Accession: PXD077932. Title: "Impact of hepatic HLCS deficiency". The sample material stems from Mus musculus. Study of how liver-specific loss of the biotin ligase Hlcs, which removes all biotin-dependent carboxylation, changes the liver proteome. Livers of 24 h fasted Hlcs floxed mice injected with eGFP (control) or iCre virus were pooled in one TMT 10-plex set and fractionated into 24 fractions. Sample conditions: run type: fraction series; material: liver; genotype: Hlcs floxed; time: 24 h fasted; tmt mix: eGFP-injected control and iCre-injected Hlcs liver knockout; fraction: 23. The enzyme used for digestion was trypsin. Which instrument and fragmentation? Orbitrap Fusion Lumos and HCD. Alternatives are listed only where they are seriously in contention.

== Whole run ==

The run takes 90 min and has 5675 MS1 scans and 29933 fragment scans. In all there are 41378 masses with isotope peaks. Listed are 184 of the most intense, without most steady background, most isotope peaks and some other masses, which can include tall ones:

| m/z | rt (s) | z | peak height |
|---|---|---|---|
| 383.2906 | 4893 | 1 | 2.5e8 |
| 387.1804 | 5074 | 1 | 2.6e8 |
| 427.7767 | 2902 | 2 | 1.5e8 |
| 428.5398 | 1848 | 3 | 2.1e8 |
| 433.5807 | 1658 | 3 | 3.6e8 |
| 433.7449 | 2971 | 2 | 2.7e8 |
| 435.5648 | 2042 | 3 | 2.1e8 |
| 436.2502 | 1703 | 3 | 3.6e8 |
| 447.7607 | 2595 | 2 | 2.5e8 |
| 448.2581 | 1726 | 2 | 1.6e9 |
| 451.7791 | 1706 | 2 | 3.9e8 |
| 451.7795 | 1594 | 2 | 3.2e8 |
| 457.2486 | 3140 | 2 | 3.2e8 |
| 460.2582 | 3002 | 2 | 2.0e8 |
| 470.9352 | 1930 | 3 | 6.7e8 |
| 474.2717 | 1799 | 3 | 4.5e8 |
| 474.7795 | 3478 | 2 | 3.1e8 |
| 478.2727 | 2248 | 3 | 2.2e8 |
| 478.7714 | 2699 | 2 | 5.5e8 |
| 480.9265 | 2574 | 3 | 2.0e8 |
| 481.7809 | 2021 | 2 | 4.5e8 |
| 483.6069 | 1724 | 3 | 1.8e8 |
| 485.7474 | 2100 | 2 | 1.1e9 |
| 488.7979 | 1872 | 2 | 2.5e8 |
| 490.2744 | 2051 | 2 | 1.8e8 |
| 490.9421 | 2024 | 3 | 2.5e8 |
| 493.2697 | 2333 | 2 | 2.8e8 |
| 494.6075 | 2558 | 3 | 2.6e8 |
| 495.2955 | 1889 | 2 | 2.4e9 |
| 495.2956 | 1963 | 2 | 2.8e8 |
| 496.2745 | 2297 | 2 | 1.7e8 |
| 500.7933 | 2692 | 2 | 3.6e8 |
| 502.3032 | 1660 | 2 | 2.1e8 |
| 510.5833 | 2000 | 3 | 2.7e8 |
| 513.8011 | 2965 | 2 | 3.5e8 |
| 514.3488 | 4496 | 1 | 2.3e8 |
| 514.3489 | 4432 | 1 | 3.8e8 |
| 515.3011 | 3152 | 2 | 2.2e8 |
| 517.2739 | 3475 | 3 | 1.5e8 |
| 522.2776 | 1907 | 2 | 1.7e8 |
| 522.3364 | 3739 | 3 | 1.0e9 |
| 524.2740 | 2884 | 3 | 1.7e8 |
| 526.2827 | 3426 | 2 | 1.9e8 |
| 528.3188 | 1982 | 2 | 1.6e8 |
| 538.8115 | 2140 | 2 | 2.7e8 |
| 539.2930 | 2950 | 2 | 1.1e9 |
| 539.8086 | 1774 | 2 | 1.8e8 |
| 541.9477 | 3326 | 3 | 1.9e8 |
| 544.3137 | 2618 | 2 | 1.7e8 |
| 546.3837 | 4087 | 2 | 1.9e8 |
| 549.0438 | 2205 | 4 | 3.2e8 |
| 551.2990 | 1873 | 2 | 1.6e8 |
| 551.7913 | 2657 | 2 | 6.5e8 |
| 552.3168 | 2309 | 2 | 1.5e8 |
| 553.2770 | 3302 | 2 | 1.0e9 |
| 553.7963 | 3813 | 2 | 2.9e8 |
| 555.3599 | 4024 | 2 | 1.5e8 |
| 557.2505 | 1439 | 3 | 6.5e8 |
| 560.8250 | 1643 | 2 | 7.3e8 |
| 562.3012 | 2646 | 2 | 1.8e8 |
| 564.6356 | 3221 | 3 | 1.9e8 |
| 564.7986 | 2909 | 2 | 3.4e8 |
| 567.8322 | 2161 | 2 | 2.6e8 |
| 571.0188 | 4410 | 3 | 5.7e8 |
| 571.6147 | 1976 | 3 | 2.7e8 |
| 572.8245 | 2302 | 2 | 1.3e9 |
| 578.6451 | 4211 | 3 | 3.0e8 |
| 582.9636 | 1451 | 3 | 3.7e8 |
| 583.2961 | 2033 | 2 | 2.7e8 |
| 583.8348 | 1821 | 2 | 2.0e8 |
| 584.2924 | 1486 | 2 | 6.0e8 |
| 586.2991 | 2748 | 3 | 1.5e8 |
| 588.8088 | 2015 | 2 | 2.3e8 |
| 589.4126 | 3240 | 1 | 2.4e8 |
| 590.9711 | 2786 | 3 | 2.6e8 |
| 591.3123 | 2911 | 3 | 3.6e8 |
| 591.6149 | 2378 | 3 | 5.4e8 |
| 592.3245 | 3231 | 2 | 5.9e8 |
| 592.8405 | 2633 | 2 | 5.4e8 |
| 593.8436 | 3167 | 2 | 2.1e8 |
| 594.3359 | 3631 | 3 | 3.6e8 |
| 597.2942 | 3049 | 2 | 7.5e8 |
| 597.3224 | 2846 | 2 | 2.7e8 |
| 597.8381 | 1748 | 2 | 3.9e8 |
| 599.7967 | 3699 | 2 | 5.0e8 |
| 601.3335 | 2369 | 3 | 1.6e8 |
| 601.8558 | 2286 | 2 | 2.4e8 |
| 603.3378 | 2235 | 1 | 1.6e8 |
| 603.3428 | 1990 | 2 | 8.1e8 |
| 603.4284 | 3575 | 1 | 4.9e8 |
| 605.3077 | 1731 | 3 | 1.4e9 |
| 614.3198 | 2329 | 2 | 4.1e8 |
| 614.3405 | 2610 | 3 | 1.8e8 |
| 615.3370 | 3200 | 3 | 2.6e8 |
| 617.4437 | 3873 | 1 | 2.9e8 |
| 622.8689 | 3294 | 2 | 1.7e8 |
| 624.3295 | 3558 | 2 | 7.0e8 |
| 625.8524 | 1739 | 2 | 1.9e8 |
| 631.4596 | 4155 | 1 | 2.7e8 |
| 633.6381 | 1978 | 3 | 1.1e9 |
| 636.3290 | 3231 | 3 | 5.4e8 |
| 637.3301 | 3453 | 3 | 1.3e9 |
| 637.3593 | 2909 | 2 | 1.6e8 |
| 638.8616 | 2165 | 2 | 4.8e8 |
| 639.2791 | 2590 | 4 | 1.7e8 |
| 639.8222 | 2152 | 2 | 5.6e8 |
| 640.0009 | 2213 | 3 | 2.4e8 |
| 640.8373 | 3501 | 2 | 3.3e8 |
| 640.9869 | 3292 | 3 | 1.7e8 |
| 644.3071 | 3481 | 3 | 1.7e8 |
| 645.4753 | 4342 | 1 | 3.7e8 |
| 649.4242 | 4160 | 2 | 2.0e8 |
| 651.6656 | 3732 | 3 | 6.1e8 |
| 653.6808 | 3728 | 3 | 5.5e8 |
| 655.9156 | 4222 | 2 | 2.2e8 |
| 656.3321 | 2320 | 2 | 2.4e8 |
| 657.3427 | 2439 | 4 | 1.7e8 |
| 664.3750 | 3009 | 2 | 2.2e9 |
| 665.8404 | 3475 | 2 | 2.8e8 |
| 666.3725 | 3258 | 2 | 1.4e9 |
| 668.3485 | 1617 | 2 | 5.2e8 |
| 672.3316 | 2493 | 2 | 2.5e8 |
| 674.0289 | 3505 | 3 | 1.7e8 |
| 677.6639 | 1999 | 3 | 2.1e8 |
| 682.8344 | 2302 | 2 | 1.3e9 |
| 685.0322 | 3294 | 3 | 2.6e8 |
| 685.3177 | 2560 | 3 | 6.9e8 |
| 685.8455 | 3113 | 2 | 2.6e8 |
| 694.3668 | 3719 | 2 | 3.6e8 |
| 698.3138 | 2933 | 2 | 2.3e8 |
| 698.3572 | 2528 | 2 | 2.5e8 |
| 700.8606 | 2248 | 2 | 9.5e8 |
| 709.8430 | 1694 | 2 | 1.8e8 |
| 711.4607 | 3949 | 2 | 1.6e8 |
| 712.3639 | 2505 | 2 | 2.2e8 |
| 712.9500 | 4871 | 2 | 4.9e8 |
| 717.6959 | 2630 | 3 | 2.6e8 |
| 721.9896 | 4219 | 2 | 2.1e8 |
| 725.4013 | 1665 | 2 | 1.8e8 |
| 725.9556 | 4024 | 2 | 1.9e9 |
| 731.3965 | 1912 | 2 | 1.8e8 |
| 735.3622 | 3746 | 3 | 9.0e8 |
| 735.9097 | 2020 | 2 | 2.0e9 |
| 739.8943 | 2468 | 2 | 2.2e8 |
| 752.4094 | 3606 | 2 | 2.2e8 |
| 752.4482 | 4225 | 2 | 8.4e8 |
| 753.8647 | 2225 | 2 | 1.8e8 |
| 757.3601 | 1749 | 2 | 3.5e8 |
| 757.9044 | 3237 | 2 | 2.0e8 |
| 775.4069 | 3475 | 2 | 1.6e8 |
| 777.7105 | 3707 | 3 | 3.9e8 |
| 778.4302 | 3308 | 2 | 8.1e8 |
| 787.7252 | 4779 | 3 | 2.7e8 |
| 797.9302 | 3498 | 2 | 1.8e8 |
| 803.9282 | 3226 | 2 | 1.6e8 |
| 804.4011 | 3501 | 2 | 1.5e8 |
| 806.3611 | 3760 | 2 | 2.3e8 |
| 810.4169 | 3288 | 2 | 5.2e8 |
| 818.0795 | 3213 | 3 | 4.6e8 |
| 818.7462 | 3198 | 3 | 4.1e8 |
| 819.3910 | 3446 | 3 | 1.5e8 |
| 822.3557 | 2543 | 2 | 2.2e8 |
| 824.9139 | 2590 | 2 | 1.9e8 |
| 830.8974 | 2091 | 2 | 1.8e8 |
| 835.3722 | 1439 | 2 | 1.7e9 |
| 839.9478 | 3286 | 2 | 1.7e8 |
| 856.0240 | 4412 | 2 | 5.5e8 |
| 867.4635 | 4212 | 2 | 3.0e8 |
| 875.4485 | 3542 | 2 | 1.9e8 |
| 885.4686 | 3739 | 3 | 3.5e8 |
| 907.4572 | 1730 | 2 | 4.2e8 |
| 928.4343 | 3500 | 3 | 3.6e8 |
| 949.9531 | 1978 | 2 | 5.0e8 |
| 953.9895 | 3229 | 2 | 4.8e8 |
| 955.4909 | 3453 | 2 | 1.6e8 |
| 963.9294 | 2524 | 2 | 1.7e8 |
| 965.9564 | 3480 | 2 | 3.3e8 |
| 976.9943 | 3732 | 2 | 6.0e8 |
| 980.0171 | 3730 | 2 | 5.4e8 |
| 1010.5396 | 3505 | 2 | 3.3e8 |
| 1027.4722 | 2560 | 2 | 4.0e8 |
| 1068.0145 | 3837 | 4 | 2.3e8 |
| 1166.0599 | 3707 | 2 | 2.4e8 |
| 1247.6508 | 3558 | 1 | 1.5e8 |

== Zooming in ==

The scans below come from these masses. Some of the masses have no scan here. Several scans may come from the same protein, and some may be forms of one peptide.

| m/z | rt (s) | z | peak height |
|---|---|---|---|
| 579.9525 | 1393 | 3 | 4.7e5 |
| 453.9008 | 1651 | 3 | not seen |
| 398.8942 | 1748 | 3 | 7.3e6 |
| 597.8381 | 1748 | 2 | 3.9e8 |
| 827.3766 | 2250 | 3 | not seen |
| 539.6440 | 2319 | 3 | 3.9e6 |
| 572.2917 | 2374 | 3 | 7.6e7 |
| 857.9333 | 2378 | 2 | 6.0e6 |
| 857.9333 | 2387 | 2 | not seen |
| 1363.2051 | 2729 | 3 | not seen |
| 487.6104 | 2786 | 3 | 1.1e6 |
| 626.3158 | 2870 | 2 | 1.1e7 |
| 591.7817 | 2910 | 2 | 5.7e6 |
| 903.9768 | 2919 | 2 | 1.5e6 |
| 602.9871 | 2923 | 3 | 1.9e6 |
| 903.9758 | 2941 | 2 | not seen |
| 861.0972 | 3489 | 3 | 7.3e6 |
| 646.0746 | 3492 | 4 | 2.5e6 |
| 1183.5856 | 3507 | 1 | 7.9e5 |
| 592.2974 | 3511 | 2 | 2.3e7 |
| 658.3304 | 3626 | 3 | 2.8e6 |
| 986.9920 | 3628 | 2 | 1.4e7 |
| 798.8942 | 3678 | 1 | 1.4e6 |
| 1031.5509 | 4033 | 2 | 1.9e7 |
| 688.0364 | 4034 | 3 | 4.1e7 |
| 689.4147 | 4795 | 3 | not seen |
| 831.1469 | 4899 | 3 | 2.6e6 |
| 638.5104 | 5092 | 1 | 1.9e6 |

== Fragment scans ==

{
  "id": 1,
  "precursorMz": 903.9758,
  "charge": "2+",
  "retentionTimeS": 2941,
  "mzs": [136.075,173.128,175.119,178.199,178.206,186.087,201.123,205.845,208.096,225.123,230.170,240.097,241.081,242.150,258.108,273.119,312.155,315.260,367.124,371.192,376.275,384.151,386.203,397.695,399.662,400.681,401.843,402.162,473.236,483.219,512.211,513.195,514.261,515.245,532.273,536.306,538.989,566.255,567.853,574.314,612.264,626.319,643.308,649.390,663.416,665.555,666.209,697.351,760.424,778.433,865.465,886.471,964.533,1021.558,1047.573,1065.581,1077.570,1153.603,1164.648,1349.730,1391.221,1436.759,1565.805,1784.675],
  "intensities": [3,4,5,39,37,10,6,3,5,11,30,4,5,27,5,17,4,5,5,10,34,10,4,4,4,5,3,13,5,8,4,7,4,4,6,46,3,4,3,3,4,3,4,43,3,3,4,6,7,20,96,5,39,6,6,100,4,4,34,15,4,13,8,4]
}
Peptide call: LQESGQVTVSELC[+57.0215]K[+229.1629], probability 0.99
Protein: E3 UFM1-protein ligase 1 (Ufl1, Q8CCJ3)
Fragment ions: [(376.275, "y1"), (536.306, "y2"), (649.390, "y3"), (778.433, "y4"), (865.465, "y5"), (964.533, "y6"), (1065.581, "y7"), (1164.648, "y8"), (1349.730, "y10"), (1436.759, "y11"), (1565.805, "y12"), (242.150, "b2"), (371.192, "b3"), (515.245, "b5"), (643.308, "b6"), (760.424, "y4-18"), (1047.573, "y7-18"), (574.314, "y8-17^2"), (225.123, "b2-17"), (173.128, "internal VT-28"), (186.087, "internal GQ"), (201.123, "internal VT"), (240.097, "internal QE-18"), (258.108, "internal QE"), (273.119, "internal SGQ"), (386.203, "internal GQVT"), (402.162, "internal QESG"), (230.170, "whole tag")]

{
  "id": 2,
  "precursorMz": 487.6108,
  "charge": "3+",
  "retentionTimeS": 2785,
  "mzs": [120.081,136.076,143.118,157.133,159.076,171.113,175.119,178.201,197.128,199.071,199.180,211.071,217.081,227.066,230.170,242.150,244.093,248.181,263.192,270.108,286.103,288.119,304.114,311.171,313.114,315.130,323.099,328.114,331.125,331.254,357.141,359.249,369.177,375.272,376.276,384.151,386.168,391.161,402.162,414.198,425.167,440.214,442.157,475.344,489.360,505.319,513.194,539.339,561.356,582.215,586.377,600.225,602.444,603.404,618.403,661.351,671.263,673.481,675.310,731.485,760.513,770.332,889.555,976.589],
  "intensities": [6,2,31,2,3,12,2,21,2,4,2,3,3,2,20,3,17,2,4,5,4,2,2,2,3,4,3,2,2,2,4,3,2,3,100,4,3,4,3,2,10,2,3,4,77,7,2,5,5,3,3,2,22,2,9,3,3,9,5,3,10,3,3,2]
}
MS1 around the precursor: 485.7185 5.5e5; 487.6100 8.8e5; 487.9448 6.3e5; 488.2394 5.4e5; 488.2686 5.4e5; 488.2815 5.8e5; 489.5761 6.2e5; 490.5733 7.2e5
Peptide call: AVAGDASESALLK[+229.1629], probability 0.99
Protein: Sodium/potassium-transporting ATPase subunit alpha-1 (Atp1a1, Q8VDN2)
Fragment ions: [(376.276, "y1"), (489.360, "y2"), (602.444, "y3"), (673.481, "y4"), (760.513, "y5"), (889.555, "y6"), (976.589, "y7"), (171.113, "b2"), (242.150, "b3"), (414.198, "b5"), (359.249, "y1-17"), (770.332, "b9-18"), (143.118, "a2"), (159.076, "internal AS"), (199.071, "internal SE-18"), (217.081, "internal SE"), (244.093, "internal AGD"), (270.108, "internal ASE-18"), (286.103, "internal SES-18"), (288.119, "internal ASE"), (304.114, "internal SES"), (315.130, "internal AGDA"), (331.125, "internal GDAS"), (230.170, "whole tag")]

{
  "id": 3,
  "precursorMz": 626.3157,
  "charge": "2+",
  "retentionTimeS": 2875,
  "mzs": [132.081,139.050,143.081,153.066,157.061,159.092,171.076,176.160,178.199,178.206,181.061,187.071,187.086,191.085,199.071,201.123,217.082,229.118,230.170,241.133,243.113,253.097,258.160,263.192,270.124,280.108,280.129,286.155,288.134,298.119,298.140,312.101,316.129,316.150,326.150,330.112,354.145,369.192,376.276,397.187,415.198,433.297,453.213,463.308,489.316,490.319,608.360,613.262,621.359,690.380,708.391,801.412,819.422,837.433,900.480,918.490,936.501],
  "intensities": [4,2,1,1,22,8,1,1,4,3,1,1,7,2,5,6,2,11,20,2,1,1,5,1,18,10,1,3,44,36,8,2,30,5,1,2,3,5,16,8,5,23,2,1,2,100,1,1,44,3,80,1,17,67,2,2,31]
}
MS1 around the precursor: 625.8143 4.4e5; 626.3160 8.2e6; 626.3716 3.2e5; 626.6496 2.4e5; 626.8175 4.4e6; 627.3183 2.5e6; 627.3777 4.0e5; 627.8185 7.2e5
Peptide call: EWVESMGGK[+229.1629], probability 0.99
Protein: Hsc70-interacting protein (St13, Q99L47)
Fragment ions: [(376.276, "y1"), (433.297, "y2"), (490.319, "y3"), (621.359, "y4"), (708.391, "y5"), (837.433, "y6"), (936.501, "y7"), (316.129, "b2"), (415.198, "b3"), (690.380, "y5-18"), (819.422, "y6-18"), (918.490, "y7-18"), (298.119, "b2-18"), (397.187, "b3-18"), (613.262, "b5-18"), (288.134, "a2"), (199.071, "internal ES-18"), (201.123, "internal VE-28"), (217.082, "internal ES"), (229.118, "internal VE"), (258.160, "internal WV-28"), (286.155, "internal WV"), (298.140, "internal VES-18"), (316.150, "internal VES"), (159.092, "immonium W"), (230.170, "whole tag")]

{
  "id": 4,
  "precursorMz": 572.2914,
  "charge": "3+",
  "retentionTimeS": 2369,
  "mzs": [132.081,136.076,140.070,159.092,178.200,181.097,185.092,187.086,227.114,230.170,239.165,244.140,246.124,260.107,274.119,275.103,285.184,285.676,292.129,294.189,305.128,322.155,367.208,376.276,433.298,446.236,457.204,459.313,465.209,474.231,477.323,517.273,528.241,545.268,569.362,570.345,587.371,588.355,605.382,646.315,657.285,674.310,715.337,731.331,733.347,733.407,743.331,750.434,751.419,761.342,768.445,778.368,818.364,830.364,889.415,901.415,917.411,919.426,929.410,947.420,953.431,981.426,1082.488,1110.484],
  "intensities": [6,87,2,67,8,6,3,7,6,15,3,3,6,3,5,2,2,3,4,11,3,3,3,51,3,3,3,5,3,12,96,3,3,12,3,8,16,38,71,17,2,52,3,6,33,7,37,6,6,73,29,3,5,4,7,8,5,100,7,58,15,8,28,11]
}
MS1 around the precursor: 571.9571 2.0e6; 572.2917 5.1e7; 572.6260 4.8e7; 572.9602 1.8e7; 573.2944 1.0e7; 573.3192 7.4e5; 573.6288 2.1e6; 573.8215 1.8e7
Peptide call: SRTEAESWYQTK[+229.1629], probability 0.99
Protein: Keratin, type II cytoskeletal 5 (Krt5, Q922U2) (or a close relative), a common contaminant
Fragment ions: [(376.276, "y1"), (477.323, "y2"), (239.165, "y2^2"), (605.382, "y3"), (768.445, "y4"), (244.140, "b2"), (474.231, "b4"), (545.268, "b5"), (674.310, "b6"), (761.342, "b7"), (947.420, "b8"), (1110.484, "b9"), (459.313, "y2-18"), (587.371, "y3-18"), (588.355, "y3-17"), (294.189, "y3-18^2"), (750.434, "y4-18"), (751.419, "y4-17"), (227.114, "b2-17"), (457.204, "b4-17"), (528.241, "b5-17"), (657.285, "b6-17"), (743.331, "b7-18"), (929.410, "b8-18"), (465.209, "b8-18^2"), (446.236, "a4"), (517.273, "a5"), (646.315, "a6"), (733.347, "a7"), (919.426, "a8"), (1082.488, "a9"), (246.124, "internal SW-28"), (274.119, "internal SW"), (292.129, "internal YQ"), (136.076, "immonium Y"), (159.092, "immonium W"), (230.170, "whole tag")]

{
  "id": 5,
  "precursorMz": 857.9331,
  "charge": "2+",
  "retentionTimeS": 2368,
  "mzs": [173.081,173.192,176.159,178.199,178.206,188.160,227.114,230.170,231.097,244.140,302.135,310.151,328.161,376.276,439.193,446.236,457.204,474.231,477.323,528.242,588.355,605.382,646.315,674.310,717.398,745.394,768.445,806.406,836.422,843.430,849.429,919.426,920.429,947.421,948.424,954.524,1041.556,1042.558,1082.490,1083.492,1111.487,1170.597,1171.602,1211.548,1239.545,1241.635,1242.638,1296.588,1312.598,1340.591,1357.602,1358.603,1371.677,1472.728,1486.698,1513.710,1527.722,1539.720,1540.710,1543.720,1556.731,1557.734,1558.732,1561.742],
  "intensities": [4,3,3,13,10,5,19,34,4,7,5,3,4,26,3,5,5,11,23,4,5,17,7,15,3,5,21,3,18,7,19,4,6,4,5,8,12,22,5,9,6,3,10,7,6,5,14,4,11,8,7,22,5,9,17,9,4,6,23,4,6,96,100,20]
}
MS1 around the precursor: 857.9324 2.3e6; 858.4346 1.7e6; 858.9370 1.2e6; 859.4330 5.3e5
The same neutral mass as scan 4, at another charge and at about the same time. The peaks in common include scan 4's b2, b4, b6, b8, y1, y2, y3 and y4.
Peptide call: SRTEAESWYQTK[+229.1629], probability 0.99
Protein: Keratin, type II cytoskeletal 5 (Krt5, Q922U2) (or a close relative), a common contaminant
Fragment ions: [(376.276, "y1"), (477.323, "y2"), (605.382, "y3"), (768.445, "y4"), (954.524, "y5"), (1041.556, "y6"), (1170.597, "y7"), (1241.635, "y8"), (244.140, "b2"), (474.231, "b4"), (674.310, "b6"), (947.421, "b8"), (588.355, "y3-17"), (227.114, "b2-17"), (328.161, "b3-17"), (457.204, "b4-17"), (528.242, "b5-17"), (446.236, "a4"), (646.315, "a6"), (919.426, "a8"), (302.135, "internal TEA"), (230.170, "whole tag"), (948.424, "b8 M+1")]

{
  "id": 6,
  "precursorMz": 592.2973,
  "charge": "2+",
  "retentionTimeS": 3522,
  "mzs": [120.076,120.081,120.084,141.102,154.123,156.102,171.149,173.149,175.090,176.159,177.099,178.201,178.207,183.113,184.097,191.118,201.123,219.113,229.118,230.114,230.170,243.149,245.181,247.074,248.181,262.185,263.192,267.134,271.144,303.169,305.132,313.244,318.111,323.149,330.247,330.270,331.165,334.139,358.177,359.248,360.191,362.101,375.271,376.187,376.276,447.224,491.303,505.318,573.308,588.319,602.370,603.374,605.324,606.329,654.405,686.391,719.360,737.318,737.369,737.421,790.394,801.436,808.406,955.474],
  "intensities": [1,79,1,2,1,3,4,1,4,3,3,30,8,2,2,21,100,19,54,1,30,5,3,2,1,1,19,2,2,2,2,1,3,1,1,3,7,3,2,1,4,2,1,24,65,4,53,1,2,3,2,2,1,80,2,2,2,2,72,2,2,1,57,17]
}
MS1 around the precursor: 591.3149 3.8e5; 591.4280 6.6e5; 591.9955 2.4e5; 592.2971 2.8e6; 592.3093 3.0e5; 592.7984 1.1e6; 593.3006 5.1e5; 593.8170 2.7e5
Peptide call: DIFAMDDK[+229.1629], probability 0.99
Protein: Succinate--CoA ligase [GDP-forming] subunit beta, mitochondrial (Suclg2, Q9Z2I8)
Fragment ions: [(376.276, "y1"), (491.303, "y2"), (606.329, "y3"), (737.369, "y4"), (808.406, "y5"), (955.474, "y6"), (229.118, "b2"), (376.187, "b3"), (447.224, "b4"), (359.248, "y1-17"), (588.319, "y3-18"), (719.360, "y4-18"), (790.394, "y5-18"), (358.177, "b3-18"), (201.123, "a2"), (191.118, "internal FA-28"), (219.113, "internal FA"), (247.074, "internal MD"), (318.111, "internal AMD"), (362.101, "internal MDD"), (120.081, "immonium F"), (230.170, "whole tag")]

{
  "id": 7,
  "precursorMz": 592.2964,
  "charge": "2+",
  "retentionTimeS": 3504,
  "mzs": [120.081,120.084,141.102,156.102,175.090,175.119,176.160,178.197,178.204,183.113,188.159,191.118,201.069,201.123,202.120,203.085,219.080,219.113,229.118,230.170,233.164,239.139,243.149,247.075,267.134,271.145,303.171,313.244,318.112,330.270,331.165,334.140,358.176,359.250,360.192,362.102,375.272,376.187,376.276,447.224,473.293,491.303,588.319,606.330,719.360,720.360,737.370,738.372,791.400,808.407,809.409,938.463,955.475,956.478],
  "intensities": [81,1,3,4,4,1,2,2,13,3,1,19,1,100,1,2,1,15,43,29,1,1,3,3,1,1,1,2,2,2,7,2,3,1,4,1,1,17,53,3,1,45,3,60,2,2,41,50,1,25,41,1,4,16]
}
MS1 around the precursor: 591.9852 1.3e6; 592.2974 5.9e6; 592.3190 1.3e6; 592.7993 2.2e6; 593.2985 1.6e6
Same precursor as scan 6 and at about the same time. The peaks in common include scan 6's b3, b4, y1, y2, y3, y4, y5 and y6.
Peptide call: DIFAMDDK[+229.1629], probability 0.99
Protein: Succinate--CoA ligase [GDP-forming] subunit beta, mitochondrial (Suclg2, Q9Z2I8)
Fragment ions: [(376.276, "y1"), (491.303, "y2"), (606.330, "y3"), (737.370, "y4"), (808.407, "y5"), (955.475, "y6"), (229.118, "b2"), (376.187, "b3"), (447.224, "b4"), (359.250, "y1-17"), (473.293, "y2-18"), (588.319, "y3-18"), (719.360, "y4-18"), (358.176, "b3-18"), (201.123, "a2"), (175.090, "internal AM-28"), (191.118, "internal FA-28"), (203.085, "internal AM"), (219.080, "internal MD-28"), (219.113, "internal FA"), (247.075, "internal MD"), (318.112, "internal AMD"), (362.102, "internal MDD"), (120.081, "immonium F"), (230.170, "whole tag")]

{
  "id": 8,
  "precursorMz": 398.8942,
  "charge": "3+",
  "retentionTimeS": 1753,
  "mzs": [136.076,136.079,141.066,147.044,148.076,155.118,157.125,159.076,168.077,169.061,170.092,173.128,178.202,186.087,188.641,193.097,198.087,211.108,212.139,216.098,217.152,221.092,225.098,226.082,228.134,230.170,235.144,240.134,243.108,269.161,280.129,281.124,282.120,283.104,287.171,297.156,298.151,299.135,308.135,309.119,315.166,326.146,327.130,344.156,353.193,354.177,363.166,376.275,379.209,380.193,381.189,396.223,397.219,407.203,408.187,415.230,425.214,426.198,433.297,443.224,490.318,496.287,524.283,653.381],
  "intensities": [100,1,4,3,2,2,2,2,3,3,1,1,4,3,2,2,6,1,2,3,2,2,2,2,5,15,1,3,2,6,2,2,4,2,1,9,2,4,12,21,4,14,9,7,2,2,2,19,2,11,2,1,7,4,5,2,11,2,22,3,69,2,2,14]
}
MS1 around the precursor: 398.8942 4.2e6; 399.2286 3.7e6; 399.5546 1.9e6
Peptide call: QGGTVVYGGK[+229.1629], probability 0.99
Protein: Alpha-aminoadipic semialdehyde dehydrogenase (Aldh7a1, Q9DBF1)
Fragment ions: [(376.275, "y1"), (188.641, "y1^2"), (433.297, "y2"), (217.152, "y2^2"), (490.318, "y3"), (653.381, "y4"), (186.087, "b2"), (243.108, "b3"), (344.156, "b4"), (443.224, "b5"), (496.287, "y8-18^2"), (168.077, "b2-18"), (169.061, "b2-17"), (225.098, "b3-18"), (226.082, "b3-17"), (326.146, "b4-18"), (327.130, "b4-17"), (425.214, "b5-18"), (426.198, "b5-17"), (524.283, "b6-18"), (415.230, "a5"), (141.066, "internal GT-18"), (159.076, "internal GT"), (193.097, "internal YG-28"), (198.087, "internal GGT-18"), (216.098, "internal GGT"), (221.092, "internal YG"), (315.166, "internal GGTV"), (136.076, "immonium Y"), (230.170, "whole tag")]

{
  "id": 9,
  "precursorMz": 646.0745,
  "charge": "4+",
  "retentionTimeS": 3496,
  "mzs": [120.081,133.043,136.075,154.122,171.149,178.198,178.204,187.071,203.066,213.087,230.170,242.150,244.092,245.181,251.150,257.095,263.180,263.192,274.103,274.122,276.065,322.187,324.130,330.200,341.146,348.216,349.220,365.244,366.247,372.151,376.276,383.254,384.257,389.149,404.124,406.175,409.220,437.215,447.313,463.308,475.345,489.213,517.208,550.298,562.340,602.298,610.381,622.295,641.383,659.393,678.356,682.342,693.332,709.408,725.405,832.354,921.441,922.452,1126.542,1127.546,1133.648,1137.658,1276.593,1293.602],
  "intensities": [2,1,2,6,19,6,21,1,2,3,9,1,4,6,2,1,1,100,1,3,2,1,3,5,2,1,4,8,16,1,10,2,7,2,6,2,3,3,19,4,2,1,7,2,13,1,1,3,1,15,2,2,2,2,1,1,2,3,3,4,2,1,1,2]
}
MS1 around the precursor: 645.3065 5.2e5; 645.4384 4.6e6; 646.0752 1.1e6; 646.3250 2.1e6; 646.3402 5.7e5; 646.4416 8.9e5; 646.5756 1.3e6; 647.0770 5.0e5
Peptide call: IC[+57.0215]DQISDAVLDAHLQQDPDAK[+229.1629], probability 0.90
Protein: S-adenosylmethionine synthase isoform type-2 (Mat2a, Q3THS6)
Fragment ions: [(376.276, "y1"), (447.313, "y2"), (562.340, "y3"), (659.393, "y4"), (330.200, "y4^2"), (274.122, "b2"), (389.149, "b3"), (517.208, "b4"), (832.354, "b7"), (641.383, "y4-18"), (489.213, "a4"), (274.103, "internal SDA"), (322.187, "internal AHL"), (324.130, "internal DAH"), (341.146, "internal QDP"), (372.151, "internal QQD"), (404.124, "internal C[+57.0215]DQ"), (437.215, "internal LDAH"), (133.043, "immonium C(cam)"), (230.170, "whole tag")]

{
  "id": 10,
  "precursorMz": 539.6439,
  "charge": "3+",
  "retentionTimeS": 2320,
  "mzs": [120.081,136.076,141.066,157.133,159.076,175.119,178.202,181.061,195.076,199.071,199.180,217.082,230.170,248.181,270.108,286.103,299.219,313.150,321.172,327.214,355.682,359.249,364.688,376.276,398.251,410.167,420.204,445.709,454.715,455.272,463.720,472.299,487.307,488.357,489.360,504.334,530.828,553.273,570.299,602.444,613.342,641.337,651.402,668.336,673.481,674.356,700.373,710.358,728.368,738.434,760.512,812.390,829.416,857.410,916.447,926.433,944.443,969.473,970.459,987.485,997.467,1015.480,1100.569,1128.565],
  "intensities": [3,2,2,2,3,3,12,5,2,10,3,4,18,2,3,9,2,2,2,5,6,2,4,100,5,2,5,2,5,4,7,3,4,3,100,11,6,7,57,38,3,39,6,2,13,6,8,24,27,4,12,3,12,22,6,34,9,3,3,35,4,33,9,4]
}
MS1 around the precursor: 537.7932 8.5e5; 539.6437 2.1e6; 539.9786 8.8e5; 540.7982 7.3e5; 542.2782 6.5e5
Relative to scan 2, the neutral mass is about 156.10 Da heavier. The peaks in common include scan 2's y1, y2, y3, y4 and y5. Moved by the same mass: that scan's b2 to 327.214 (b3 here), b3 to 398.251 (b4 here), b5 to 570.299 (b6 here).
Peptide call: RAVAGDASESALLK[+229.1629], probability 0.99
Protein: Sodium/potassium-transporting ATPase subunit alpha-1 (Atp1a1, Q8VDN2)
Fragment ions: [(376.276, "y1"), (489.360, "y2"), (602.444, "y3"), (673.481, "y4"), (760.512, "y5"), (327.214, "b3"), (398.251, "b4"), (455.272, "b5"), (570.299, "b6"), (641.337, "b7"), (321.172, "b7^2"), (728.368, "b8"), (364.688, "b8^2"), (857.410, "b9"), (944.443, "b10"), (1015.480, "b11"), (1128.565, "b12"), (359.249, "y1-17"), (553.273, "b6-17"), (710.358, "b8-18"), (355.682, "b8-18^2"), (420.204, "b9-18^2"), (926.433, "b10-18"), (463.720, "b10-18^2"), (997.467, "b11-18"), (299.219, "a3"), (613.342, "a7"), (700.373, "a8"), (829.416, "a9"), (916.447, "a10"), (987.485, "a11"), (1100.569, "a12"), (141.066, "internal AS-18"), (159.076, "internal AS"), (199.071, "internal SE-18"), (217.082, "internal SE"), (230.170, "whole tag")]

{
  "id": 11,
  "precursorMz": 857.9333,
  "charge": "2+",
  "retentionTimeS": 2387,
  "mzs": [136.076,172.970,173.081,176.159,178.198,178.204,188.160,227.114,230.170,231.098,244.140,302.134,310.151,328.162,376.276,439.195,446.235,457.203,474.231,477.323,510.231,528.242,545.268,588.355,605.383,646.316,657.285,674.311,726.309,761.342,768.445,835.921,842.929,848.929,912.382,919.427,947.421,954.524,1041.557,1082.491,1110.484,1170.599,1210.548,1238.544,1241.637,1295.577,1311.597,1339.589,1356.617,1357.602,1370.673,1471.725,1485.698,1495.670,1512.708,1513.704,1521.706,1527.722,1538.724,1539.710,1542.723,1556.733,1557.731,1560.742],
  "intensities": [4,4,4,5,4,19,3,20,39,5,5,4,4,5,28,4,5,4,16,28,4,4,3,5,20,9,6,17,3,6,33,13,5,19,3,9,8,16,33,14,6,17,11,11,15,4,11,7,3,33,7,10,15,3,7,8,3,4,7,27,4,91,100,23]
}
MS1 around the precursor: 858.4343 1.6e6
Same neutral mass as scan 4, in a different charge state and at about the same time. Recurring here: that scan's b6, b7, b8, b9, y1, y2, y3 and y4.
Peptide call: SRTEAESWYQTK[+229.1629], probability 0.99
Protein: Keratin, type II cytoskeletal 5 (Krt5, Q922U2) (or a close relative), a common contaminant
Fragment ions: [(376.276, "y1"), (477.323, "y2"), (605.383, "y3"), (768.445, "y4"), (954.524, "y5"), (1041.557, "y6"), (1170.599, "y7"), (1241.637, "y8"), (1370.673, "y9"), (1471.725, "y10"), (244.140, "b2"), (474.231, "b4"), (545.268, "b5"), (674.311, "b6"), (761.342, "b7"), (947.421, "b8"), (1110.484, "b9"), (1238.544, "b10"), (1339.589, "b11"), (588.355, "y3-17"), (227.114, "b2-17"), (328.162, "b3-17"), (457.203, "b4-17"), (528.242, "b5-17"), (657.285, "b6-17"), (446.235, "a4"), (646.316, "a6"), (919.427, "a8"), (1082.491, "a9"), (1210.548, "a10"), (1311.597, "a11"), (848.929, "parent-18^2"), (231.098, "internal TE"), (302.134, "internal TEA"), (136.076, "immonium Y"), (230.170, "whole tag")]

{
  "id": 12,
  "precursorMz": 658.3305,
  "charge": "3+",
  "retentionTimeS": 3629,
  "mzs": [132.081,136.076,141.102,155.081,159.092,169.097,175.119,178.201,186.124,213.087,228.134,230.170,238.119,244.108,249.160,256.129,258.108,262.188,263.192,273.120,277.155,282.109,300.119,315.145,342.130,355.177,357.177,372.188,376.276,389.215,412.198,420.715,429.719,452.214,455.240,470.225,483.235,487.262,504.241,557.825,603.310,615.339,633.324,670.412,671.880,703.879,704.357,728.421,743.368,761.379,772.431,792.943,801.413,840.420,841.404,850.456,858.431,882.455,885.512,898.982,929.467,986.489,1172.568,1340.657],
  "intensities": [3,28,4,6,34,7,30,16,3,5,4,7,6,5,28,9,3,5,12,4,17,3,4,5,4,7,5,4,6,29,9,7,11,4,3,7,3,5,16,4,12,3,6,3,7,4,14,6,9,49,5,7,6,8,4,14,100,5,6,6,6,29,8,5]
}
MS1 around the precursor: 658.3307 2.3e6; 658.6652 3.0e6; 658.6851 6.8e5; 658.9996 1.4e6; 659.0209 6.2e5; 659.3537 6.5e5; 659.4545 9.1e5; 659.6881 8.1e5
Peptide call: YLVGAEPAWGAPGTVDVDR, probability 0.99
Protein: Mitochondrial-processing peptidase subunit alpha (Pmpca, Q9DC61)
Fragment ions: [(175.119, "y1"), (389.215, "y3"), (504.241, "y4"), (603.310, "y5"), (704.357, "y6"), (761.379, "y7"), (858.431, "y8"), (429.719, "y8^2"), (929.467, "y9"), (986.489, "y10"), (1172.568, "y11"), (1340.657, "y13"), (277.155, "b2"), (633.324, "b6"), (801.413, "b8"), (273.120, "y2-17"), (372.188, "y3-17"), (244.108, "y4-17^2"), (743.368, "y7-18"), (840.420, "y8-18"), (841.404, "y8-17"), (420.715, "y8-18^2"), (249.160, "a2"), (141.102, "internal PA-28"), (155.081, "internal PG"), (169.097, "internal PA"), (228.134, "internal VGA"), (238.119, "internal PGT-18"), (256.129, "internal PGT"), (258.108, "internal GAE"), (315.145, "internal AWG"), (355.177, "internal PAW"), (357.177, "internal VGAE"), (412.198, "internal PAWG"), (470.225, "internal PGTVD"), (483.235, "internal PAWGA"), (136.076, "immonium Y"), (159.092, "immonium W")]

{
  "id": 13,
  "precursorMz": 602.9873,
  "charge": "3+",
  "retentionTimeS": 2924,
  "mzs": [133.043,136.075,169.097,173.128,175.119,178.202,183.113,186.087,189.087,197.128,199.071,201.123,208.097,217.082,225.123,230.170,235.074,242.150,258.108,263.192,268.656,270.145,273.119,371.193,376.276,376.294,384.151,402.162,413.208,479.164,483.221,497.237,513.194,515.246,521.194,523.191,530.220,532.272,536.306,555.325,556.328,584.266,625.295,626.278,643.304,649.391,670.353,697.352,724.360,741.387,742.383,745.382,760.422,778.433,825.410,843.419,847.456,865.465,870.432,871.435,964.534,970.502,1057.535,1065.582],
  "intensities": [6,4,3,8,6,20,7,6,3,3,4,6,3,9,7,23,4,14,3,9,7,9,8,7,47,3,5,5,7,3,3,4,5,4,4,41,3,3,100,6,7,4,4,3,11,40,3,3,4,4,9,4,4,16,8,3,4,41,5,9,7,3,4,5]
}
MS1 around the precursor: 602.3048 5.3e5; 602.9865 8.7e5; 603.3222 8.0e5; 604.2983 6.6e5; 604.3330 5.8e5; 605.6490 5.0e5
The same neutral mass as scan 1, at another charge and at about the same time. The peaks in common include scan 1's b6, y1, y2, y3, y4, y5, y6 and y7.
Peptide call: LQESGQVTVSELC[+57.0215]K[+229.1629], probability 0.99
Protein: E3 UFM1-protein ligase 1 (Ufl1, Q8CCJ3)
Fragment ions: [(376.276, "y1"), (536.306, "y2"), (268.656, "y2^2"), (649.391, "y3"), (778.433, "y4"), (865.465, "y5"), (964.534, "y6"), (1065.582, "y7"), (242.150, "b2"), (371.193, "b3"), (515.246, "b5"), (643.304, "b6"), (843.419, "b8"), (760.422, "y4-18"), (847.456, "y5-18"), (225.123, "b2-17"), (497.237, "b5-18"), (625.295, "b6-18"), (626.278, "b6-17"), (724.360, "b7-18"), (825.410, "b8-18"), (173.128, "internal VT-28"), (183.113, "internal VT-18"), (186.087, "internal GQ"), (189.087, "internal ES-28"), (199.071, "internal ES-18"), (201.123, "internal VT"), (217.082, "internal ES"), (258.108, "internal QE"), (273.119, "internal SGQ"), (402.162, "internal QESG"), (133.043, "immonium C(cam)"), (230.170, "whole tag")]

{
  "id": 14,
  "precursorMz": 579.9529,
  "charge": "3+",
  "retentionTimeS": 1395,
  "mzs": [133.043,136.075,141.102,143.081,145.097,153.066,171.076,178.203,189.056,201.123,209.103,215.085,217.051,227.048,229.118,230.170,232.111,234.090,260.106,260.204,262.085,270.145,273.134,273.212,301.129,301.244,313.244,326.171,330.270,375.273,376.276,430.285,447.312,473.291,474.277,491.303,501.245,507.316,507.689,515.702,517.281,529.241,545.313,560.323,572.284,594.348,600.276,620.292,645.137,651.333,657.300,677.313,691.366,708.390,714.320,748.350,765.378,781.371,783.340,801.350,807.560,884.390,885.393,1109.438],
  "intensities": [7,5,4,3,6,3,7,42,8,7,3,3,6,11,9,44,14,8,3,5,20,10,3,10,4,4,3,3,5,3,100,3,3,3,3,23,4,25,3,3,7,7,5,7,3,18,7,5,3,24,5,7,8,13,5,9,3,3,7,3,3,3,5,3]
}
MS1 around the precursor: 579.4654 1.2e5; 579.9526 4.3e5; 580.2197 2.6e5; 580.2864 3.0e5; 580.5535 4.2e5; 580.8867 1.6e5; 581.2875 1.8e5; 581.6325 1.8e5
Peptide call: VEYHAGGSTQNSMK[+229.1629], probability 0.99
Protein: Adenosine kinase (Adk, P55264)
Fragment ions: [(376.276, "y1"), (507.316, "y2"), (594.348, "y3"), (708.390, "y4"), (229.118, "b2"), (529.241, "b4"), (600.276, "b5"), (657.300, "b6"), (714.320, "b7"), (801.350, "b8"), (691.366, "y4-17"), (783.340, "b8-18"), (884.390, "b9-18"), (201.123, "a2"), (501.245, "a4"), (572.284, "a5"), (136.075, "immonium Y"), (230.170, "whole tag")]

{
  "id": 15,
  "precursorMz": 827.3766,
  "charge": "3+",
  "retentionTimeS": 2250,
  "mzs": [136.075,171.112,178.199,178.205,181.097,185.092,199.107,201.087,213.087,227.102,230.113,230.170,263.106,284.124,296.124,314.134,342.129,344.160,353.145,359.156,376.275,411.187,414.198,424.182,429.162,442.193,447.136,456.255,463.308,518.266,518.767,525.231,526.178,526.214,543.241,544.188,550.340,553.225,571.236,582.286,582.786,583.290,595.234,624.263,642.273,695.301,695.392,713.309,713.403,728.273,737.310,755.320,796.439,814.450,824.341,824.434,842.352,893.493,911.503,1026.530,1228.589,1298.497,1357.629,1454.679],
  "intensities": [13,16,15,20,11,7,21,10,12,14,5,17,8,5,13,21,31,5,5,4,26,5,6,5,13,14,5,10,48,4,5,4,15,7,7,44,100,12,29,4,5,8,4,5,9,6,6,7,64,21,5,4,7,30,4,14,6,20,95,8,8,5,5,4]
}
Peptide call: EAAPDTGAEPSPEDSDPTYSSK[+229.1629], probability 0.99
Protein: Cell cycle and apoptosis regulator protein 2 (Ccar2, Q8VDP4)
Fragment ions: [(376.275, "y1"), (463.308, "y2"), (550.340, "y3"), (713.403, "y4"), (814.450, "y5"), (911.503, "y6"), (456.255, "y6^2"), (1026.530, "y7"), (1228.589, "y9"), (1357.629, "y10"), (1454.679, "y11"), (201.087, "b2"), (642.273, "b7"), (713.309, "b8"), (842.352, "b9"), (695.392, "y4-18"), (796.439, "y5-18"), (893.493, "y6-18"), (624.263, "b7-18"), (695.301, "b8-18"), (824.341, "b9-18"), (171.112, "internal PT-28"), (181.097, "internal PT-18"), (185.092, "internal PS"), (199.107, "internal PT"), (213.087, "internal PD"), (227.102, "internal EP"), (230.113, "internal TGA"), (284.124, "internal APD"), (296.124, "internal PDT-18"), (314.134, "internal PDT"), (342.129, "internal PED"), (359.156, "internal TGAE"), (411.187, "internal EPSP"), (429.162, "internal SPED"), (442.193, "internal PDTGA"), (447.136, "internal EDSD"), (526.214, "internal PSPED"), (544.188, "internal PEDSD"), (571.236, "internal PDTGAE"), (136.075, "immonium Y"), (230.170, "whole tag")]

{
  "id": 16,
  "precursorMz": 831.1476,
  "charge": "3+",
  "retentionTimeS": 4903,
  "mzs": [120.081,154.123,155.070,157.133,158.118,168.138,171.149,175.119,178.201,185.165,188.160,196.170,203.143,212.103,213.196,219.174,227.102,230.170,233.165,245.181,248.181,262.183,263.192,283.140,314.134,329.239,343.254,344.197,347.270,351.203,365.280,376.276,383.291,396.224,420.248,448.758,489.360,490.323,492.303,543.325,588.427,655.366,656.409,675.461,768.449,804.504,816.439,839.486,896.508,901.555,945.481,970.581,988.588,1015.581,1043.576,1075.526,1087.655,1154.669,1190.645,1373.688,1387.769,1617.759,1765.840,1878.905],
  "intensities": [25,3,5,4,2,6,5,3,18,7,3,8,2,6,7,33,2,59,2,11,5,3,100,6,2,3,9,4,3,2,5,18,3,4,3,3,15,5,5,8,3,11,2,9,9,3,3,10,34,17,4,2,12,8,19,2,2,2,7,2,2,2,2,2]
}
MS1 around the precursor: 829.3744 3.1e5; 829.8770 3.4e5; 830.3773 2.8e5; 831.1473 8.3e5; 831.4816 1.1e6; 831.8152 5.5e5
Peptide call: [+229.1629]-VYYIAGFFLTVSPESVLK[+229.1629], probability 0.99
Protein: Adenosine kinase (Adk, P55264)
Fragment ions: [(376.276, "y1"), (489.360, "y2"), (245.181, "y2^2"), (588.427, "y3"), (675.461, "y4"), (804.504, "y5"), (901.555, "y6"), (988.588, "y7"), (1087.655, "y8"), (329.239, "b1"), (492.303, "b2"), (655.366, "b3"), (768.449, "b4"), (839.486, "b5"), (896.508, "b6"), (1043.576, "b7"), (1190.645, "b8"), (970.581, "y7-18"), (1015.581, "a7"), (314.134, "internal SPE"), (120.081, "immonium F"), (230.170, "whole tag")]

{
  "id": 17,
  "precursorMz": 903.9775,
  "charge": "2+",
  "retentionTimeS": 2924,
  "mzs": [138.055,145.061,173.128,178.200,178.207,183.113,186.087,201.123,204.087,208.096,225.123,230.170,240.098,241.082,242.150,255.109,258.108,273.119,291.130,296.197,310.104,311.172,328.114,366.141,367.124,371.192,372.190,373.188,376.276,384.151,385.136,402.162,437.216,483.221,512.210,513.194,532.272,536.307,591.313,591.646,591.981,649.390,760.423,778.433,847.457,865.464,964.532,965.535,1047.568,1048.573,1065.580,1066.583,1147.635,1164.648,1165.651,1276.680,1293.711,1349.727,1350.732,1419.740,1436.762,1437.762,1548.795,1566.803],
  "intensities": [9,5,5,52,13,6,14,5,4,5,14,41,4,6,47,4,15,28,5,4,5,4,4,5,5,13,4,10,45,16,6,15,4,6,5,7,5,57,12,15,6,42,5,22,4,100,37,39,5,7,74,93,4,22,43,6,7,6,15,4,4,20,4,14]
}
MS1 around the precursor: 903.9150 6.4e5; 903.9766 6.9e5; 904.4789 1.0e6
The same neutral mass as scan 13, in a different charge state and at about the same time. Recurring here: that scan's b3, y1, y2, y3, y4, y5, y6 and y7.
Peptide call: LQESGQVTVSELC[+57.0215]K[+229.1629], probability 0.99
Protein: E3 UFM1-protein ligase 1 (Ufl1, Q8CCJ3)
Fragment ions: [(376.276, "y1"), (536.307, "y2"), (649.390, "y3"), (778.433, "y4"), (865.464, "y5"), (964.532, "y6"), (1065.580, "y7"), (1164.648, "y8"), (1349.727, "y10"), (1436.762, "y11"), (242.150, "b2"), (371.192, "b3"), (760.423, "y4-18"), (847.457, "y5-18"), (1047.568, "y7-18"), (1419.740, "y11-17"), (225.123, "b2-17"), (145.061, "internal SG"), (173.128, "internal VT-28"), (183.113, "internal VT-18"), (186.087, "internal GQ"), (201.123, "internal VT"), (240.098, "internal QE-18"), (255.109, "internal SGQ-18"), (258.108, "internal QE"), (273.119, "internal SGQ"), (372.190, "internal SGQV"), (402.162, "internal QESG"), (230.170, "whole tag"), (965.535, "y6 M+1"), (1048.573, "y7-18 M+1"), (1066.583, "y7 M+1")]

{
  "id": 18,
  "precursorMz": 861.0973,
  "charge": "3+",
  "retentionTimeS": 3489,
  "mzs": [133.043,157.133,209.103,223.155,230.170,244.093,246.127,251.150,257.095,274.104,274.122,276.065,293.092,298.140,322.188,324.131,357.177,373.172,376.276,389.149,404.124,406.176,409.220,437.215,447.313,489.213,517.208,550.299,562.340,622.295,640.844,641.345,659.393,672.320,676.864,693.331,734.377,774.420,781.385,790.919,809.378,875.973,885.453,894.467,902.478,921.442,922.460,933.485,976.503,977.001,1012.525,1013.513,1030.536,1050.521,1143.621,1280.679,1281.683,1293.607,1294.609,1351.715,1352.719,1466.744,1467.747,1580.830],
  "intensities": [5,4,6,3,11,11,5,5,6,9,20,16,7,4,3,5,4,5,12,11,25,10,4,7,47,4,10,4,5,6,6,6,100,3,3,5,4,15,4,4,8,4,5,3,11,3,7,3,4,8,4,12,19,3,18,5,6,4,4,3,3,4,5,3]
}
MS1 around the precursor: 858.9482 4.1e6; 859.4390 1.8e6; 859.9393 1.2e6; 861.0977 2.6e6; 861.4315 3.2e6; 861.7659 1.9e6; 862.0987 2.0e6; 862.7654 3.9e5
The same neutral mass as scan 9, at another charge and at about the same time. Shared peaks include scan 9's b2, b3, b4, y1, y2, y3 and y4.
Peptide call: IC[+57.0215]DQISDAVLDAHLQQDPDAK[+229.1629], probability 0.99
Protein: S-adenosylmethionine synthase isoform type-2 (Mat2a, Q3THS6)
Fragment ions: [(376.276, "y1"), (447.313, "y2"), (562.340, "y3"), (659.393, "y4"), (774.420, "y5"), (902.478, "y6"), (1030.536, "y7"), (1143.621, "y8"), (1280.679, "y9"), (640.844, "y9^2"), (1351.715, "y10"), (1466.744, "y11"), (976.503, "y16^2"), (274.122, "b2"), (389.149, "b3"), (517.208, "b4"), (885.453, "y6-17"), (1012.525, "y7-18"), (1013.513, "y7-17"), (246.127, "a2"), (489.213, "a4"), (209.103, "internal AH"), (223.155, "internal HL-28"), (244.093, "internal DQ"), (251.150, "internal HL"), (274.104, "internal SDA"), (276.065, "internal C[+57.0215]D"), (322.188, "internal AHL"), (324.131, "internal DAH"), (357.177, "internal DQI"), (373.172, "internal SDAV"), (404.124, "internal C[+57.0215]DQ"), (437.215, "internal LDAH"), (133.043, "immonium C(cam)"), (230.170, "whole tag"), (641.345, "y9^2 M+1"), (977.001, "y16^2 M+1"), (1281.683, "y9 M+1"), (1352.719, "y10 M+1"), (1467.747, "y11 M+1")]

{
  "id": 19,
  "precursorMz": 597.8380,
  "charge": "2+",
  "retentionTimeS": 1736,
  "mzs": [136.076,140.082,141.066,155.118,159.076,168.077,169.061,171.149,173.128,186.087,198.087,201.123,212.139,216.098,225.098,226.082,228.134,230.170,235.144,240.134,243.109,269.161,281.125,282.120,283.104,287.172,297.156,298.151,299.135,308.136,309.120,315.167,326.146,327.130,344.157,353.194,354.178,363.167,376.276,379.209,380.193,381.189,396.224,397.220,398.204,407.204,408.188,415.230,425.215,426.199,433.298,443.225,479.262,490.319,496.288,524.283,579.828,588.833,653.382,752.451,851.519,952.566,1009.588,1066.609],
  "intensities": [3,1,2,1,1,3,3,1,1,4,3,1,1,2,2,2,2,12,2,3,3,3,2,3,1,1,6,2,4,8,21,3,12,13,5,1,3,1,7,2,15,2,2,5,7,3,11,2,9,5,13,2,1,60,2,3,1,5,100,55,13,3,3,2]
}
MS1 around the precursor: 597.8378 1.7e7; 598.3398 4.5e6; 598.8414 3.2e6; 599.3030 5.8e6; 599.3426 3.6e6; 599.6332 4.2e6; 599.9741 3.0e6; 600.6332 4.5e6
Same neutral mass as scan 8, at another charge and at about the same time. Shared peaks include that scan's b2, b3, b4, b5, y1, y2, y3 and y4.
Peptide call: QGGTVVYGGK[+229.1629], probability 0.99
Protein: Alpha-aminoadipic semialdehyde dehydrogenase (Aldh7a1, Q9DBF1)
Fragment ions: [(376.276, "y1"), (433.298, "y2"), (490.319, "y3"), (653.382, "y4"), (752.451, "y5"), (851.519, "y6"), (952.566, "y7"), (1009.588, "y8"), (1066.609, "y9"), (186.087, "b2"), (243.109, "b3"), (344.157, "b4"), (443.225, "b5"), (496.288, "y8-18^2"), (168.077, "b2-18"), (169.061, "b2-17"), (225.098, "b3-18"), (226.082, "b3-17"), (326.146, "b4-18"), (327.130, "b4-17"), (425.215, "b5-18"), (426.199, "b5-17"), (524.283, "b6-18"), (415.230, "a5"), (588.833, "parent-18^2"), (141.066, "internal GT-18"), (159.076, "internal GT"), (173.128, "internal TV-28"), (198.087, "internal GGT-18"), (201.123, "internal TV"), (216.098, "internal GGT"), (315.167, "internal GGTV"), (136.076, "immonium Y"), (230.170, "whole tag")]

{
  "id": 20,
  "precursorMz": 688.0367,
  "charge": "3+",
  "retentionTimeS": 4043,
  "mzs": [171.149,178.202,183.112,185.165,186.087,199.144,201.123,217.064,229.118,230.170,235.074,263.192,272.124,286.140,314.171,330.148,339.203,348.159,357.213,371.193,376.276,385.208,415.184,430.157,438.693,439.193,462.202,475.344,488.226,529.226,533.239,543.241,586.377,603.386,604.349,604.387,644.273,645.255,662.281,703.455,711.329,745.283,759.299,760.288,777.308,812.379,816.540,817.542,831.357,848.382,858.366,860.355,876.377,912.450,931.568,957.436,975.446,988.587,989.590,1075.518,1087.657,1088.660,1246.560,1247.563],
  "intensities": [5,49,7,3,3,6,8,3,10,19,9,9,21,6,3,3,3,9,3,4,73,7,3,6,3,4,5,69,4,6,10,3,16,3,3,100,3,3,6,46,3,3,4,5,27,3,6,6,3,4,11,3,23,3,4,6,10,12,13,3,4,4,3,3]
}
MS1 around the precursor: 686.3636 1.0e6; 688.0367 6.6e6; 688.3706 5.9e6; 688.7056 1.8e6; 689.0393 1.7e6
Peptide call: M[+15.9949]SINAEDVVVGDLVEVK[+229.1629], probability 0.99
Protein: Sodium/potassium-transporting ATPase subunit alpha-1 (Atp1a1, Q8VDN2)
Fragment ions: [(376.276, "y1"), (475.344, "y2"), (604.387, "y3"), (703.455, "y4"), (816.540, "y5"), (931.568, "y6"), (988.587, "y7"), (1087.657, "y8"), (235.074, "b2"), (348.159, "b3"), (462.202, "b4"), (533.239, "b5"), (662.281, "b6"), (777.308, "b7"), (876.377, "b8"), (975.446, "b9"), (1246.560, "b12"), (586.377, "y3-18"), (217.064, "b2-18"), (330.148, "b3-18"), (644.273, "b6-18"), (645.255, "b6-17"), (759.299, "b7-18"), (760.288, "b7-17"), (812.379, "b8-64"), (858.366, "b8-18"), (957.436, "b9-18"), (848.382, "a8"), (171.149, "internal VV-28"), (183.112, "internal SI-18"), (186.087, "internal NA"), (199.144, "internal VV"), (201.123, "internal SI"), (229.118, "internal DL"), (272.124, "internal VGD"), (286.140, "internal GDL"), (314.171, "internal DVV"), (371.193, "internal VVGD"), (385.208, "internal VGDL"), (415.184, "internal AEDV"), (430.157, "internal NAED"), (230.170, "whole tag"), (989.590, "y7 M+1"), (1088.660, "y8 M+1"), (1247.563, "b12 M+1")]

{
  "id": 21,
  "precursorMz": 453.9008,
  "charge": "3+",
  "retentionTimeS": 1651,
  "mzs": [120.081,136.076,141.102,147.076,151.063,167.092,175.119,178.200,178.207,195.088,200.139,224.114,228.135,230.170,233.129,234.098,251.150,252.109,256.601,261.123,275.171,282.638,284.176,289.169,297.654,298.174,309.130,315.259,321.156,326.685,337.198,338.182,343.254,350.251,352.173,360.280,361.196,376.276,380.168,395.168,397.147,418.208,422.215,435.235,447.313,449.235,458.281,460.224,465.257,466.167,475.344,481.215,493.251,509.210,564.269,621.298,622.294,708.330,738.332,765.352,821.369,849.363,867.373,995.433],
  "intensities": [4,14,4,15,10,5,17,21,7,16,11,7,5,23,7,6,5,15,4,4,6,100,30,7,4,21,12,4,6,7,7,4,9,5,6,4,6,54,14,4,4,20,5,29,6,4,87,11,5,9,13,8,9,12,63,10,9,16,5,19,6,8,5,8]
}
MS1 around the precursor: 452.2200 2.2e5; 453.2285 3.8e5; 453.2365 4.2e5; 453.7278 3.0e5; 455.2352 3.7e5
Peptide call: [+229.1629]-LDHGSGEPYR, probability 0.99
Protein: TSC22 domain family protein 2 (Tsc22d2, E9Q7M2)
Fragment ions: [(175.119, "y1"), (338.182, "y2"), (435.235, "y3"), (621.298, "y5"), (708.330, "y6"), (765.352, "y7"), (343.254, "b1"), (458.281, "b2"), (298.174, "b3^2"), (326.685, "b4^2"), (321.156, "y2-17"), (418.208, "y3-17"), (289.169, "b3-18^2"), (361.196, "b5-18^2"), (315.259, "a1"), (167.092, "internal HG-28"), (195.088, "internal HG"), (233.129, "internal PY-28"), (261.123, "internal PY"), (397.147, "internal DHGS"), (136.076, "immonium Y"), (230.170, "whole tag")]

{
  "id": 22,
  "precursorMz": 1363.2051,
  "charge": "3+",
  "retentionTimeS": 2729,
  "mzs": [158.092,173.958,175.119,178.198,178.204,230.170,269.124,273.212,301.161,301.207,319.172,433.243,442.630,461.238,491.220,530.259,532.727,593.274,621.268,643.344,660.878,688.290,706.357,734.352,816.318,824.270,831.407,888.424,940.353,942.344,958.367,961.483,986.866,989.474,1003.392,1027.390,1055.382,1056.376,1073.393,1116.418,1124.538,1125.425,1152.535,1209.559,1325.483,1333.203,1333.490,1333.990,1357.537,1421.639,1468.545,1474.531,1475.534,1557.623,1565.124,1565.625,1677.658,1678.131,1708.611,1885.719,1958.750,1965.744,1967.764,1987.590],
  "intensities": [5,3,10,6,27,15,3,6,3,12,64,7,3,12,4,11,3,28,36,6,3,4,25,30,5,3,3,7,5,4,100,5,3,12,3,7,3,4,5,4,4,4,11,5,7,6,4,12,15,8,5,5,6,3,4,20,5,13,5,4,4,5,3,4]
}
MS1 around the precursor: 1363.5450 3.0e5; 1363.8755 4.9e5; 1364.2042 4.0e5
Peptide call: [+229.1629]-AC[+57.0215]C[+57.0215]LPGTYGPDC[+57.0215]QEC[+57.0215]QGGSERPC[+57.0215]SGN[+0.9840]GYC[+57.0215]SGDGSR at M+1, probability 0.90
Protein: Protein disulfide isomerase Creld2 (Creld2, Q9CYA0)
Fragment ions: [(175.119, "y1"), (319.172, "y3"), (491.220, "y5"), (958.367, "y9"), (1073.393, "y10"), (1474.531, "y14"), (1333.490, "y24^2"), (301.207, "b1"), (461.238, "b2"), (621.268, "b3"), (734.352, "b4"), (831.407, "b5"), (888.424, "b6"), (989.474, "b7"), (1152.535, "b8"), (1209.559, "b9"), (1421.639, "b11"), (1565.124, "b26^2"), (158.092, "y1-17"), (301.161, "y3-18"), (940.353, "y9-18"), (1055.382, "y10-18"), (1056.376, "y10-17"), (1885.719, "y18-18"), (1116.418, "y21-17^2"), (273.212, "a1"), (433.243, "a2"), (593.274, "a3"), (706.357, "a4"), (961.483, "a7"), (1124.538, "a8"), (230.170, "whole tag"), (1333.990, "y24^2 M+1"), (1475.534, "y14 M+1"), (1565.625, "b26^2 M+1")]

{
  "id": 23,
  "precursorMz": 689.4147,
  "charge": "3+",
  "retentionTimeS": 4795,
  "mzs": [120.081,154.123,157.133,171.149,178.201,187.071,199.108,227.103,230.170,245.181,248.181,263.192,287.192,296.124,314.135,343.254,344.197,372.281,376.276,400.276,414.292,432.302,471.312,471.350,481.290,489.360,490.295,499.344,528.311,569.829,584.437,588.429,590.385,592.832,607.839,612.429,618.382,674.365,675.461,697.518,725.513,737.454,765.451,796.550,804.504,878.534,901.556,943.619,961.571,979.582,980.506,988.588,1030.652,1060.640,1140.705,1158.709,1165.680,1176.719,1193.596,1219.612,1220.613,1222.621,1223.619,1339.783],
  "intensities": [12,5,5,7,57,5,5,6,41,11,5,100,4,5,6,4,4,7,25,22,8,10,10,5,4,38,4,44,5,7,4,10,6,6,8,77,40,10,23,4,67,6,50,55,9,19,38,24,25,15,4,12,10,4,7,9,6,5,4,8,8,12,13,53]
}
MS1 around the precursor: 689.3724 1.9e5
Against scan 16, this peptide measures about 425.20 Da lighter. Recurring here: scan 16's y1, y2, y2^2, y3, y4, y5, y6 and y7. Shifted by that mass: scan 16's b4 to 343.254 (b1 here), b5 to 414.292 (b2 here), b6 to 471.312 (b3 here), b7 to 618.382 (b4 here), b8 to 765.451 (b5 here).
Peptide call: [+229.1629]-IAGFFLTVSPESVLK[+229.1629], probability 0.99
Protein: Adenosine kinase (Adk, P55264)
Fragment ions: [(376.276, "y1"), (489.360, "y2"), (245.181, "y2^2"), (588.429, "y3"), (675.461, "y4"), (804.504, "y5"), (901.556, "y6"), (988.588, "y7"), (343.254, "b1"), (414.292, "b2"), (471.312, "b3"), (618.382, "b4"), (765.451, "b5"), (878.534, "b6"), (979.582, "b7"), (1165.680, "b9"), (471.350, "y2-18"), (961.571, "b7-18"), (1060.640, "b8-18"), (590.385, "a4"), (737.454, "a5"), (296.124, "internal SPE-18"), (314.135, "internal SPE"), (120.081, "immonium F"), (230.170, "whole tag")]

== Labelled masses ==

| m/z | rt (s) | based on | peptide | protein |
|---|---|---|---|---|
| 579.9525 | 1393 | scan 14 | VEYHAGGSTQNSMK[+229.1629] | Adk |
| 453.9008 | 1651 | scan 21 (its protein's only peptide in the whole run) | [+229.1629]-LDHGSGEPYR | Tsc22d2 (rests on one peptide) |
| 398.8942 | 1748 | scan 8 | QGGTVVYGGK[+229.1629] | Aldh7a1 |
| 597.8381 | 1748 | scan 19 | QGGTVVYGGK[+229.1629] | Aldh7a1 |
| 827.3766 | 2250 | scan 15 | EAAPDTGAEPSPEDSDPTYSSK[+229.1629] | Ccar2 |
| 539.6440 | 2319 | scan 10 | RAVAGDASESALLK[+229.1629] | Atp1a1 |
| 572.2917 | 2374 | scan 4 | SRTEAESWYQTK[+229.1629] | Krt5 (or a close relative), a contaminant |
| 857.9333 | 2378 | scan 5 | SRTEAESWYQTK[+229.1629] | Krt5 (or a close relative), a contaminant |
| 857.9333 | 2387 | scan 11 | SRTEAESWYQTK[+229.1629] | Krt5 (or a close relative), a contaminant |
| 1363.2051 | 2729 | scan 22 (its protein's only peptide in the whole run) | [+229.1629]-AC[+57.0215]C[+57.0215]LPGTYGPDC[+57.0215]QEC[+57.0215]QGGSERPC[+57.0215]SGN[+0.9840]GYC[+57.0215]SGDGSR at M+1 | Creld2 (rests on one peptide) |
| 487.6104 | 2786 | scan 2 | AVAGDASESALLK[+229.1629] | Atp1a1 |
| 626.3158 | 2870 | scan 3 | EWVESMGGK[+229.1629] | St13 |
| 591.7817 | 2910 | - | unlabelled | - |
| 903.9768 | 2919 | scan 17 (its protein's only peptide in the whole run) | LQESGQVTVSELC[+57.0215]K[+229.1629] | Ufl1 (rests on one peptide) |
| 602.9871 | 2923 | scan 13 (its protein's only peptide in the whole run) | LQESGQVTVSELC[+57.0215]K[+229.1629] | Ufl1 (rests on one peptide) |
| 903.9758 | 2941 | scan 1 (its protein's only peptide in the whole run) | LQESGQVTVSELC[+57.0215]K[+229.1629] | Ufl1 (rests on one peptide) |
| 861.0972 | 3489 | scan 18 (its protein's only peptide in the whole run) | IC[+57.0215]DQISDAVLDAHLQQDPDAK[+229.1629] | Mat2a (rests on one peptide) |
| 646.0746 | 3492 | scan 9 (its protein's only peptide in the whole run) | IC[+57.0215]DQISDAVLDAHLQQDPDAK[+229.1629] | Mat2a (rests on one peptide) |
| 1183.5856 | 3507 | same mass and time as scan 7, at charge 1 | DIFAMDDK[+229.1629] | Suclg2 |
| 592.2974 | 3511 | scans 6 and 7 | DIFAMDDK[+229.1629] | Suclg2 |
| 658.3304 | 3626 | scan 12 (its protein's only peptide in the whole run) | YLVGAEPAWGAPGTVDVDR | Pmpca (rests on one peptide) |
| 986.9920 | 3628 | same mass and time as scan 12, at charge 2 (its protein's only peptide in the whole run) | YLVGAEPAWGAPGTVDVDR | Pmpca (rests on one peptide) |
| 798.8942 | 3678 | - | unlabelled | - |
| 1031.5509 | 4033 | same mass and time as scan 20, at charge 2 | M[+15.9949]SINAEDVVVGDLVEVK[+229.1629] | Atp1a1 |
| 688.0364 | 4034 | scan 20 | M[+15.9949]SINAEDVVVGDLVEVK[+229.1629] | Atp1a1 |
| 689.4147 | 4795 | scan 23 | [+229.1629]-IAGFFLTVSPESVLK[+229.1629] | Adk |
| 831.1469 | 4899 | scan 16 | [+229.1629]-VYYIAGFFLTVSPESVLK[+229.1629] | Adk |
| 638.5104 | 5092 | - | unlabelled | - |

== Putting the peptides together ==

- Scans 2, 10 and 20: 3 peptides of Sodium/potassium-transporting ATPase subunit alpha-1 (Atp1a1, Q8VDN2). These scans cover residues 178-194 and 445-458 of its 1023 residues.
- Scans 14, 16 and 23: 3 peptides of Adenosine kinase (Adk, P55264). These scans cover residues 74-87 and 180-197 of its 361 residues.